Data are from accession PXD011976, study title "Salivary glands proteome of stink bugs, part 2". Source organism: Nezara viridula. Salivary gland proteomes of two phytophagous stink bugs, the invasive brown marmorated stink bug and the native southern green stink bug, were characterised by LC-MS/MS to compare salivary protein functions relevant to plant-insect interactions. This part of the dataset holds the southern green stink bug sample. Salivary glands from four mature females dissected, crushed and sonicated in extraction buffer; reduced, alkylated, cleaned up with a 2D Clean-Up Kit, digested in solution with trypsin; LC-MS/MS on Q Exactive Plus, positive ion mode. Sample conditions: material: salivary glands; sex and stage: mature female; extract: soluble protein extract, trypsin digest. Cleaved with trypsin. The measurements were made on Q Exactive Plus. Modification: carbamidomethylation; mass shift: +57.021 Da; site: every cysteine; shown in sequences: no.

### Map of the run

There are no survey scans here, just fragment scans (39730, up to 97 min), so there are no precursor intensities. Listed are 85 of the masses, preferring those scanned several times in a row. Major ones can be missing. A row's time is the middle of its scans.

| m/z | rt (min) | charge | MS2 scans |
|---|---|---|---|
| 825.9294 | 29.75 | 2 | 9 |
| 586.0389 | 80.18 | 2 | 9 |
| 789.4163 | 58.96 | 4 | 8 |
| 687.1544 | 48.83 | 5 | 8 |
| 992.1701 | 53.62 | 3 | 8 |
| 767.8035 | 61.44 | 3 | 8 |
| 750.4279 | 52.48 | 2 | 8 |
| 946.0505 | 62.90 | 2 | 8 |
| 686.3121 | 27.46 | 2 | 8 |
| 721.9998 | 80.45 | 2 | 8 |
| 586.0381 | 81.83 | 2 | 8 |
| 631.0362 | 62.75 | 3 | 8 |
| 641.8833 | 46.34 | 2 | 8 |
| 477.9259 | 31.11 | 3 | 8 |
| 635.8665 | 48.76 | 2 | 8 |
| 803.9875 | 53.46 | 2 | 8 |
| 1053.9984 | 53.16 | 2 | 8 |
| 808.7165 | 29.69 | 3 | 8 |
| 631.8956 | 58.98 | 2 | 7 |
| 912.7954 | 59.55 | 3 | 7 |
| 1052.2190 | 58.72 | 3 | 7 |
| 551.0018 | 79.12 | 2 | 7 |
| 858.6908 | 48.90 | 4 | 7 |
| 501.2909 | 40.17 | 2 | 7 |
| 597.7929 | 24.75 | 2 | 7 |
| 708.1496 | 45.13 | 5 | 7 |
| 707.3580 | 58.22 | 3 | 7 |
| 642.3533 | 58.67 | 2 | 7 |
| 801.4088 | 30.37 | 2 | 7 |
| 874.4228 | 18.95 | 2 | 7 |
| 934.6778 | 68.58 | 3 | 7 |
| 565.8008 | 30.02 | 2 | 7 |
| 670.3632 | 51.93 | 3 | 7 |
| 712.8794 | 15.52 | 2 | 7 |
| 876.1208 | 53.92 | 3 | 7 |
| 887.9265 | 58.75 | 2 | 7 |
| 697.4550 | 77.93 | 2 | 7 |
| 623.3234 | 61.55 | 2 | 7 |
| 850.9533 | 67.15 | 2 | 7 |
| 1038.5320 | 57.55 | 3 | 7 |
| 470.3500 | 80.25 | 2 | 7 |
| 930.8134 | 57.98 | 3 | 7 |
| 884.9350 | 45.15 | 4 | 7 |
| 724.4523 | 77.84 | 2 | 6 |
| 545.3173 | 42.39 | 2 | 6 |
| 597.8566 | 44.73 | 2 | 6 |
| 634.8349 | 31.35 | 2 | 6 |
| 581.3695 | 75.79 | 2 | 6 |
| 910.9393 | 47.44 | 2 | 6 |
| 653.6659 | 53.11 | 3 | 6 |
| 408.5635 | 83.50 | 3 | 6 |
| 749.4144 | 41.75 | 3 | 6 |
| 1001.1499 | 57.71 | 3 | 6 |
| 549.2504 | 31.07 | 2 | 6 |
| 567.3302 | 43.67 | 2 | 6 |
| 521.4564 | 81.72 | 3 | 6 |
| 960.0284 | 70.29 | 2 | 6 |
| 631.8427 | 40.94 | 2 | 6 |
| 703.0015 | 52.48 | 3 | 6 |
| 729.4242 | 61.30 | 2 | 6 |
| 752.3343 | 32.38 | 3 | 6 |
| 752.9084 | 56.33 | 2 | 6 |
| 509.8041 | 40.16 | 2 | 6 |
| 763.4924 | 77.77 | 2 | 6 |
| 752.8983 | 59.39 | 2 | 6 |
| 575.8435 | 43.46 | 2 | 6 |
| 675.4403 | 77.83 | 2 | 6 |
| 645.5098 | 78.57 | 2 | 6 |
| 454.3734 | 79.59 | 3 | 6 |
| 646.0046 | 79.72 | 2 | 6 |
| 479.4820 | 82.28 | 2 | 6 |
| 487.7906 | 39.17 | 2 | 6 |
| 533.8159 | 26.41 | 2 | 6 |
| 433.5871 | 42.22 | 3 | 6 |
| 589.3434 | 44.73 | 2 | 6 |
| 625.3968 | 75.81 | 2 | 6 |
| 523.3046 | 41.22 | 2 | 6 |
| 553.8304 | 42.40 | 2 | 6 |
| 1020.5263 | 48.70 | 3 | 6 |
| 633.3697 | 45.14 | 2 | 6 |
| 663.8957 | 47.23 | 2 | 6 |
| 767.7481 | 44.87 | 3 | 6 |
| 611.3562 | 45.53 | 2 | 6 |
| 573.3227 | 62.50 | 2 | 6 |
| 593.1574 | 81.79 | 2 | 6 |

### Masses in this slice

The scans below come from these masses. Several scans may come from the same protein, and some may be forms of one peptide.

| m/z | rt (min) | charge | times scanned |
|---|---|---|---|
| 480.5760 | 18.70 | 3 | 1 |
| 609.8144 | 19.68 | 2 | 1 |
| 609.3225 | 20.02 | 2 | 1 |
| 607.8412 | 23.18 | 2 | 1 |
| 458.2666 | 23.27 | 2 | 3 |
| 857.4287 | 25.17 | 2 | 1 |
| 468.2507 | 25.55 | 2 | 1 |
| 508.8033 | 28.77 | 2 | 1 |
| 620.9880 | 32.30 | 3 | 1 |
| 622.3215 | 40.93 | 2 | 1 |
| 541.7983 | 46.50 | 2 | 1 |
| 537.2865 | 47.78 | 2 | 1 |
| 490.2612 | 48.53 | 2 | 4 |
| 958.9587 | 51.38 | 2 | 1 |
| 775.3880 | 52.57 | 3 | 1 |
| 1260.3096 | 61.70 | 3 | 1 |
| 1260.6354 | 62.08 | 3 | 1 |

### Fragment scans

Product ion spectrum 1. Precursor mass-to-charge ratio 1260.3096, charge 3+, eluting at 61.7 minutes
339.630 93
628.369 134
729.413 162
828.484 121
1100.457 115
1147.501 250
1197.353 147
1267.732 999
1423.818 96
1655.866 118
Top candidate: AALADENGYNQPYTLFLSGVCAGVPAASLVTPADVVK (confidence 60%)
Ions assigned:
628.369 y6
729.413 y7 +T
828.484 y8 +V
1267.732 y13
1423.818 y15 +GV
1147.501 b11

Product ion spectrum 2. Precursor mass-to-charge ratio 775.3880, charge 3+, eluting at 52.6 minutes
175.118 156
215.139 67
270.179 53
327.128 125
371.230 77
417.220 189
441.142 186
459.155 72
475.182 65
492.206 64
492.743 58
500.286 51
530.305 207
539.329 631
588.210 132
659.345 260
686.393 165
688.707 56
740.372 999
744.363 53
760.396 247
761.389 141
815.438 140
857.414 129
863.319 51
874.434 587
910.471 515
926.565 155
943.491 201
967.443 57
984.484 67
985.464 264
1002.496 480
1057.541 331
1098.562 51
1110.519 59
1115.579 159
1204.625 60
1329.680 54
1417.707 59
Top candidate: GVITFNEFSDVIQNTELNQR (confidence 99%)
Ions assigned:
175.118 y1 +R
417.220 y3 +NQ
530.305 y4 +L
659.345 y5 +E
760.396 y6 +T
874.434 y7 +N
1002.496 y8 +Q
1115.579 y9 +I
1329.680 y11 +DV
270.179 b3 +GVI
371.230 b4 +T
761.389 b7 +FNE
1110.519 b10 +FSD
857.414 y7-NH3
984.484 y8-H2O
985.464 y8-NH3
492.743 y8-H2O 2+
1098.562 y9-NH3
500.286 b5-H2O
744.363 b7-NH3
215.139 internal IT
492.206 internal TFNE

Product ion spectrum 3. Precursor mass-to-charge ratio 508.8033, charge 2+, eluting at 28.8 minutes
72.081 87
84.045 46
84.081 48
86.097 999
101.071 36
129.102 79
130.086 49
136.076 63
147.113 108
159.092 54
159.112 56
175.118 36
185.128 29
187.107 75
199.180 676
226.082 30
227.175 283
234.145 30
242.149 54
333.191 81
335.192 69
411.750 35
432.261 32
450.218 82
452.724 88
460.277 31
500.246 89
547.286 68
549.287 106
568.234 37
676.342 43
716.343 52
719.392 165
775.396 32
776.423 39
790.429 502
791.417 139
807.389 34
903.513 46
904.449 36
Top candidate: LLAGIVDTSK (confidence 99%)
Ions assigned:
147.113 y1 +K
234.145 y2 +S
335.192 y3 +T
450.218 y4 +D
549.287 y5 +V
719.392 y7 +GI
790.429 y8 +A
903.513 y9 +L
227.175 b2 +LL
129.102 y1-H2O
130.086 y1-NH3
199.180 a2
185.128 internal LA
242.149 internal LAG
72.081 imm V
84.081 imm K-NH3
86.097 imm L/I

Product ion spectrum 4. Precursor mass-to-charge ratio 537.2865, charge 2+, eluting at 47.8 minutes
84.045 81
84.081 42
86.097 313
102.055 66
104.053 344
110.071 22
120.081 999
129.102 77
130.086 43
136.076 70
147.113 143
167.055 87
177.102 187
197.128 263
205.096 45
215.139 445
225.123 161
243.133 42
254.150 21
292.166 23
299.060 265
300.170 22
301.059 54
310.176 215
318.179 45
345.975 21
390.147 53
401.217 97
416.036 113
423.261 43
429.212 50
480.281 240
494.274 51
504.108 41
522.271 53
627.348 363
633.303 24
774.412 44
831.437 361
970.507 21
Top candidate: ELGFFGLYK (confidence 99%)
Ions assigned:
147.113 y1 +K
310.176 y2 +Y
423.261 y3 +L
480.281 y4 +G
627.348 y5 +F
774.412 y6 +F
831.437 y7 +G
243.133 b2 +EL
129.102 y1-H2O
130.086 y1-NH3
292.166 y2-H2O
225.123 b2-H2O
429.212 b4-H2O
633.303 b6-H2O
102.055 a1
215.139 a2
177.102 internal GF-CO
205.096 internal GF
318.179 internal LGF
84.045 imm E-H2O
84.081 imm K-NH3
86.097 imm L/I
120.081 imm F
136.076 imm Y

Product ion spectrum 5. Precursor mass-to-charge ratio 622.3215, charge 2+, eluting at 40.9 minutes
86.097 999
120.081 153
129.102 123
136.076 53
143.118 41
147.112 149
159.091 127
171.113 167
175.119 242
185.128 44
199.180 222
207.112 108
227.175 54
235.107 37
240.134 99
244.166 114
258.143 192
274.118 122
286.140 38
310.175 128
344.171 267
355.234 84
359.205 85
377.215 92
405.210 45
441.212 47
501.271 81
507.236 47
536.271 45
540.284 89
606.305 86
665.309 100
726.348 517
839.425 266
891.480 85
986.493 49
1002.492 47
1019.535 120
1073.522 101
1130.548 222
Top candidate: IGSFIGEVMYK (confidence 99%)
Ions assigned:
147.112 y1 +K
310.175 y2 +Y
441.212 y3 +M
540.284 y4 +V
726.348 y6 +GE
839.425 y7 +I
986.493 y8 +F
1073.522 y9 +S
1130.548 y10 +G
171.113 b2 +IG
258.143 b3 +S
405.210 b4 +F
129.102 y1-H2O
240.134 b3-H2O
143.118 a2
377.215 a4
207.112 internal SF-CO
235.107 internal SF
286.140 internal GEV
86.097 imm L/I
120.081 imm F
136.076 imm Y

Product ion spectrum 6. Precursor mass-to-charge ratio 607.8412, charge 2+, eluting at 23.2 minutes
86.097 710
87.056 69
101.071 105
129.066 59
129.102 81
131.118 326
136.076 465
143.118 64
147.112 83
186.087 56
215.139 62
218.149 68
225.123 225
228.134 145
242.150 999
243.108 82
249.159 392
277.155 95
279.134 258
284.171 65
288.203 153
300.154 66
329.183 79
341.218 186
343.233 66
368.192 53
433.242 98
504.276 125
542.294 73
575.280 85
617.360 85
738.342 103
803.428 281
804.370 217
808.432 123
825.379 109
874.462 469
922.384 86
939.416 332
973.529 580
Top candidate: LQVAGEIASQAK (confidence 99%)
Ions assigned:
147.112 y1 +K
218.149 y2 +A
433.242 y4 +SQ
504.276 y5 +A
617.360 y6 +I
803.428 y8 +GE
874.462 y9 +A
973.529 y10 +V
242.150 b2 +LQ
341.218 b3 +V
129.102 y1-H2O
329.183 y3-NH3
542.294 y11-H2O 2+
225.123 b2-NH3
129.066 internal AG
228.134 internal QV
300.154 internal GEI
86.097 imm L/I
101.071 imm Q

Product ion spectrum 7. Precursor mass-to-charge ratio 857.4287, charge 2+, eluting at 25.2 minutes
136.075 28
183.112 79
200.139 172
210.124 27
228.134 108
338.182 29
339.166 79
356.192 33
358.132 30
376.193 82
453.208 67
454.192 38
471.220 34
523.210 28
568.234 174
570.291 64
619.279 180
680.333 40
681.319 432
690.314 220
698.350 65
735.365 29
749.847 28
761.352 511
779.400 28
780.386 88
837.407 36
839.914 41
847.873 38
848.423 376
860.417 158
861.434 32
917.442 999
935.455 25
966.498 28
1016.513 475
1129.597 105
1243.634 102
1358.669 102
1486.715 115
Top candidate: QVQDNLVGVAAGGEGGSR (confidence 99%)
Ions assigned:
376.193 y4
619.279 y7 +GGE
690.314 y8 +A
761.352 y9 +A
860.417 y10 +V
917.442 y11 +G
1016.513 y12 +V
1129.597 y13 +L
1243.634 y14 +N
1358.669 y15 +D
1486.715 y16 +Q
228.134 b2 +QV
356.192 b3 +Q
471.220 b4 +D
698.350 b6 +NL
210.124 b2-H2O
338.182 b3-H2O
339.166 b3-NH3
453.208 b4-H2O
454.192 b4-NH3
568.234 b5-NH3
680.333 b6-H2O
681.319 b6-NH3
779.400 b7-H2O
780.386 b7-NH3
837.407 b8-NH3
200.139 a2
848.423 precursor-H2O 2+
358.132 internal QDN

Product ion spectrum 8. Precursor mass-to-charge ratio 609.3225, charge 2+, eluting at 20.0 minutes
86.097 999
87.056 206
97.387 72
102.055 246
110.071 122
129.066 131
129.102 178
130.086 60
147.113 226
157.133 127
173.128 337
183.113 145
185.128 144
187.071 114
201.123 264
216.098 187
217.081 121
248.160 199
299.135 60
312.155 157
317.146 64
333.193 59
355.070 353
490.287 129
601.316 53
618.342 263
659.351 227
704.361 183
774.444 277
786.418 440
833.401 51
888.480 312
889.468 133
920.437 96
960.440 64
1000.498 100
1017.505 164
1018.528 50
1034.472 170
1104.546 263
Top candidate: LSENGVQEITK (confidence 99%)
Ions assigned:
147.113 y1 +K
248.160 y2 +T
490.287 y4 +EI
618.342 y5 +Q
774.444 y7 +GV
888.480 y8 +N
1017.505 y9 +E
1104.546 y10 +S
201.123 b2 +LS
129.102 y1-H2O
130.086 y1-NH3
601.316 y5-NH3
1000.498 y9-NH3
183.113 b2-H2O
312.155 b3-H2O
173.128 a2
217.081 internal SE
86.097 imm L/I
87.056 imm N
102.055 imm E

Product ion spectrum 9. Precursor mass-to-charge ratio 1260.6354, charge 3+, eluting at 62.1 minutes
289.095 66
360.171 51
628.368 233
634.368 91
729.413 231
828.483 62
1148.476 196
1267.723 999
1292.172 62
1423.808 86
Top candidate: AALADEN(+0.98)GYNQPYTLFLSGVCAGVPAASLVTPADVVK (confidence 50%); alternatively AALADENGYN(+0.98)QPYTLFLSGVCAGVPAASLVTPADVVK (confidence 10%)
Ions assigned for the leading candidate:
628.368 y6
729.413 y7 +T
828.483 y8 +V
1267.723 y13
634.368 y13 2+
1423.808 y15 +GV
1148.476 b11
289.095 internal CAG

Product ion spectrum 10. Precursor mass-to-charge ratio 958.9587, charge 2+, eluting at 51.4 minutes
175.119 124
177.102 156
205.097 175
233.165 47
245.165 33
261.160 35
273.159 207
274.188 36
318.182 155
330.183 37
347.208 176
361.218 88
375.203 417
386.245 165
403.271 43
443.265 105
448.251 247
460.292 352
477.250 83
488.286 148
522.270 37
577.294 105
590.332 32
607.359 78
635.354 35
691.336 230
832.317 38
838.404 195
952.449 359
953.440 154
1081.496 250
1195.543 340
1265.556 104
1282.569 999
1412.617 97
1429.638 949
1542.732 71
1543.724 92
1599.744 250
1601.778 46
Top candidate: GFLGLFSNENFNESSVR (confidence 99%)
Ions assigned:
175.119 y1 +R
274.188 y2 +V
361.218 y3 +S
448.251 y4 +S
577.294 y5 +E
691.336 y6 +N
838.404 y7 +F
952.449 y8 +N
1081.496 y9 +E
1195.543 y10 +N
1282.569 y11 +S
1429.638 y12 +F
1542.732 y13 +L
1599.744 y14 +G
205.097 b2 +GF
318.182 b3 +L
375.203 b4 +G
488.286 b5 +L
635.354 b6 +F
1412.617 y12-NH3
177.102 a2
347.208 a4
460.292 a5
607.359 a6
233.165 internal FL-CO
261.160 internal FL
1543.724 y13 M+1

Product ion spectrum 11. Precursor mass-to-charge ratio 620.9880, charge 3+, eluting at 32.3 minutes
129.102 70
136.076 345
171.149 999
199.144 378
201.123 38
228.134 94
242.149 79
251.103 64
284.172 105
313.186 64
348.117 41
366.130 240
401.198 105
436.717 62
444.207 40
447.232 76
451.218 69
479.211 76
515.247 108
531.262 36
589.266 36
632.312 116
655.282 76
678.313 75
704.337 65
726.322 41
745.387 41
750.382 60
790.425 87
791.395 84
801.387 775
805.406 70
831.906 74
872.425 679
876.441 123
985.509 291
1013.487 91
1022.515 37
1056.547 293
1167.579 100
Top candidate: VVYSDLQAIAPEQYHK (confidence 99%)
Ions assigned:
284.172 y2 +HK
447.232 y3 +Y
704.337 y5 +EQ
801.387 y6 +P
401.198 y6 2+
872.425 y7 +A
436.717 y7 2+
985.509 y8 +I
1056.547 y9 +A
750.382 y13 2+
831.906 y14 2+ +Y
199.144 b2 +VV
805.406 b7
876.441 b8 +A
129.102 y1-H2O
1167.579 y10-NH3
171.149 a2
242.149 internal LQ
251.103 internal YS
313.186 internal LQA
348.117 internal YSD-H2O
366.130 internal YSD
444.207 internal SDLQ
479.211 internal YSDL
655.282 internal PEQYH
136.076 imm Y

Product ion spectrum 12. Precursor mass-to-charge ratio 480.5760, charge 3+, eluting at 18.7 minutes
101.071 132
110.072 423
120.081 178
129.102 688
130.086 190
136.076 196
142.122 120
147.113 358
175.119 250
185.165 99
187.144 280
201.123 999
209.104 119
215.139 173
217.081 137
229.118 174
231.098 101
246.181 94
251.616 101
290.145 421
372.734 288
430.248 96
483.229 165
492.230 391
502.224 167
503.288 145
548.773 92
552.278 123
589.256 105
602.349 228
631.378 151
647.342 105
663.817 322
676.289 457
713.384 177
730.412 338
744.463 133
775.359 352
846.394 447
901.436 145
Top candidate: LTEIHAVSSPDDR (confidence 99%)
Ions assigned:
175.119 y1 +R
290.145 y2 +D
502.224 y4 +PD
251.616 y4 2+
589.256 y5 +S
676.289 y6 +S
775.359 y7 +V
846.394 y8 +A
492.230 y9 2+ +H
548.773 y10 2+ +I
663.817 y12 2+ +TE
215.139 b2 +LT
483.229 y9-H2O 2+
187.144 a2
209.104 internal HA
231.098 internal TE
110.072 imm H

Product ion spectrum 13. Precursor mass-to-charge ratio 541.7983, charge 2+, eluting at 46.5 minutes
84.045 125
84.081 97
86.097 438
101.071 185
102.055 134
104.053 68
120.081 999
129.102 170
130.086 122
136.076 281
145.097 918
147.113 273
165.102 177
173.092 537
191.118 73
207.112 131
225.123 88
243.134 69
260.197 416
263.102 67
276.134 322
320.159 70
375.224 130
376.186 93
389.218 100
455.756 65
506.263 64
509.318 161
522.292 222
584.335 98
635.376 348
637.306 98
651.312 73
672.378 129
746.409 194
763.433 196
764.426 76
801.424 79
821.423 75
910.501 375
Top candidate: TAFQLFDIK (confidence 99%)
Ions assigned:
147.113 y1 +K
260.197 y2 +I
375.224 y3 +D
522.292 y4 +F
635.376 y5 +L
763.433 y6 +Q
910.501 y7 +F
455.756 y7 2+
173.092 b2 +TA
320.159 b3 +F
129.102 y1-H2O
130.086 y1-NH3
746.409 y6-NH3
145.097 a2
263.102 internal FD
276.134 internal FQ
376.186 internal LFD
389.218 internal FQL
84.045 imm Q-NH3
84.081 imm K-NH3
86.097 imm L/I
101.071 imm Q
120.081 imm F

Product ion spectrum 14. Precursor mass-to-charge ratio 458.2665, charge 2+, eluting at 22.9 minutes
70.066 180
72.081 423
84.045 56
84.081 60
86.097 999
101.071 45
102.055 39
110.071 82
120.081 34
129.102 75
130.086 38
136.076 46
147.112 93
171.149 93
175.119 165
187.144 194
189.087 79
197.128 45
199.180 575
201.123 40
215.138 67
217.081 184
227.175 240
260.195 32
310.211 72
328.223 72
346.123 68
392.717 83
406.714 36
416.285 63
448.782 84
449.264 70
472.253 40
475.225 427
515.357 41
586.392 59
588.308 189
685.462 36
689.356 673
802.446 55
Top candidate: LLTIGQDR (confidence 99%)
Ions assigned:
175.119 y1 +R
475.225 y4 +GQD
588.308 y5 +I
689.356 y6 +T
802.446 y7 +L
227.175 b2 +LL
328.223 b3 +T
392.717 y7-H2O 2+
310.211 b3-H2O
199.180 a2
449.264 precursor-H2O 2+
187.144 internal LT-CO
197.128 internal LT-H2O
215.138 internal LT
84.045 imm Q-NH3
86.097 imm L/I
101.071 imm Q

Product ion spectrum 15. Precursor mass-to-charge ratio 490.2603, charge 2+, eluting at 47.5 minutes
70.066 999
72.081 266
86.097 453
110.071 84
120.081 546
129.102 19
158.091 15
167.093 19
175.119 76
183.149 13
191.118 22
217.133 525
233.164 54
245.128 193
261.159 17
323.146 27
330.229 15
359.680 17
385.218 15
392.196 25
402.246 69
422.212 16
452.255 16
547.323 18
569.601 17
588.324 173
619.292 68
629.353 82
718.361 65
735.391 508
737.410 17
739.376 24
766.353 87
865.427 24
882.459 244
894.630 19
Top candidate: PFFWNLR (confidence 99%)
Ions assigned:
175.119 y1 +R
402.246 y3 +NL
588.324 y4 +W
735.391 y5 +F
882.459 y6 +F
245.128 b2 +PF
392.196 b3 +F
158.091 y1-NH3
385.218 y3-NH3
718.361 y5-NH3
865.427 y6-NH3
217.133 a2
70.066 imm P
86.097 imm L/I
120.081 imm F

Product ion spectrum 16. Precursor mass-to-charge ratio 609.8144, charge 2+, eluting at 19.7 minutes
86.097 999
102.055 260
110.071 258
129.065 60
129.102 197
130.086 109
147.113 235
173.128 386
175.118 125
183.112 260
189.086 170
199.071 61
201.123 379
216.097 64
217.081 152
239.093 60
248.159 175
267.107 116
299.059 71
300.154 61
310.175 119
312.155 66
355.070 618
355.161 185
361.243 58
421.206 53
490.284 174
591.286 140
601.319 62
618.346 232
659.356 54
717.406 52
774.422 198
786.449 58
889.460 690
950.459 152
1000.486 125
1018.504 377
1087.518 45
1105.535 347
Relative to scan 8, the neutral mass is about 0.98 Da heavier. Shared peaks include scan 8's b2, y1, y2, y4 and y5. Moved by the same mass: that scan's y8 to 889.460, y9 to 1018.504, y10 to 1105.535.
Top candidate: LSEN(+0.98)GVQEITK (confidence 99%)
Ions assigned:
147.113 y1 +K
248.159 y2 +T
361.243 y3 +I
490.284 y4 +E
618.346 y5 +Q
717.406 y6 +V
774.422 y7 +G
889.460 y8 +N(+0.98)
1018.504 y9 +E
1105.535 y10 +S
201.123 b2 +LS
129.102 y1-H2O
130.086 y1-NH3
601.319 y5-NH3
1000.486 y9-H2O
1087.518 y10-H2O
183.112 b2-H2O
312.155 b3-H2O
173.128 a2
189.086 internal SE-CO
199.071 internal SE-H2O
217.081 internal SE
86.097 imm L/I
102.055 imm E

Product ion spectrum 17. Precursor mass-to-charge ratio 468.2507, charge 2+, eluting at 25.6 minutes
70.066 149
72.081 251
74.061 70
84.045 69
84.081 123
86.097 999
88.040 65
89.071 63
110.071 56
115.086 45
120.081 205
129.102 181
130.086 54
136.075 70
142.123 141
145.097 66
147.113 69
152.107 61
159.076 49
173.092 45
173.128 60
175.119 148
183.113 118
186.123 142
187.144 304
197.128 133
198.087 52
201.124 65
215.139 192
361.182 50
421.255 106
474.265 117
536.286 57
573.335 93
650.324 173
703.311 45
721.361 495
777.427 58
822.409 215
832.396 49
Top candidate: LTANDFVR (confidence 99%)
Ions assigned:
175.119 y1 +R
421.255 y3 +FV
536.286 y4 +D
650.324 y5 +N
721.361 y6 +A
361.182 y6 2+
822.409 y7 +T
215.139 b2 +LT
197.128 b2-H2O
187.144 a2
145.097 internal TA-CO
173.092 internal TA
72.081 imm V
74.061 imm T
86.097 imm L/I
88.040 imm D
120.081 imm F

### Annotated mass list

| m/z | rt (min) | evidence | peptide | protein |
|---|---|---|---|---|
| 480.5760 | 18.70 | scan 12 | LTEIHAVSSPDDR | EF-hand domain-containing protein (A0A9P0HUY7) |
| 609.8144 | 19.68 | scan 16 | LSEN(+0.98)GVQEITK | FYVE-type domain-containing protein (A0A9P0MD72) |
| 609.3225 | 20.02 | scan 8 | LSENGVQEITK | FYVE-type domain-containing protein (A0A9P0MD72) |
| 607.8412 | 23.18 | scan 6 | LQVAGEIASQAK | EF-hand domain-containing protein (A0A9P0HUY7) |
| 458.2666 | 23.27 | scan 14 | LLTIGQDR | FYVE-type domain-containing protein (A0A9P0MD72) |
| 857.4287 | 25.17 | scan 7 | QVQDNLVGVAAGGEGGSR | EF-hand domain-containing protein (A0A9P0HUY7) |
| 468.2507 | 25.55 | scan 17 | LTANDFVR | EF-hand domain-containing protein (A0A9P0HUY7) |
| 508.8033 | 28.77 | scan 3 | LLAGIVDTSK | EF-hand domain-containing protein (A0A9P0HUY7) |
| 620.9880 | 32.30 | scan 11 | VVYSDLQAIAPEQYHK | EF-hand domain-containing protein (A0A9P0HUY7) |
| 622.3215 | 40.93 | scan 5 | IGSFIGEVMYK | EF-hand domain-containing protein (A0A9P0HUY7) |
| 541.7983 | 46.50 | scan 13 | TAFQLFDIK | EF-hand domain-containing protein (A0A9P0HUY7) |
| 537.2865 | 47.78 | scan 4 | ELGFFGLYK | EF-hand domain-containing protein (A0A9P0HUY7) |
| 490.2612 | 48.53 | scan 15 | PFFWNLR | FYVE-type domain-containing protein (A0A9P0MD72) |
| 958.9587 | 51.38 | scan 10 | GFLGLFSNENFNESSVR | EF-hand domain-containing protein (A0A9P0HUY7) |
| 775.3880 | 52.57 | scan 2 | GVITFNEFSDVIQNTELNQR | EF-hand domain-containing protein (A0A9P0HUY7) |
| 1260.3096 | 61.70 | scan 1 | AALADENGYNQPYTLFLSGVCAGVPAASLVTPADVVK (uncertain) | EF-hand domain-containing protein (A0A9P0HUY7), if the peptide is right |
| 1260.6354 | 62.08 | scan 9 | AALADEN(+0.98)GYNQPYTLFLSGVCAGVPAASLVTPADVVK (only a guess) | EF-hand domain-containing protein (A0A9P0HUY7), if the peptide is right |

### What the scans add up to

- Scans 2, 3, 4, 5, 6, 7, 10, 11, 12, 13 and 17: 11 peptides of EF-hand domain-containing protein (NEZAVI_LOCUS15824, A0A9P0HUY7). These scans cover residues 60-86, 111-119, 122-141, 215-232, 303-318, 324-336, 378-388, 425-432, 472-483 and 492-500 of its 690 residues. Scans 1 and 9 may belong here too.
- Scans 8, 14, 15 and 16: 3 peptides of FYVE-type domain-containing protein (NEZAVI_LOCUS6005, A0A9P0MD72). These scans cover residues 192-202, 301-307 and 389-396 of its 407 residues.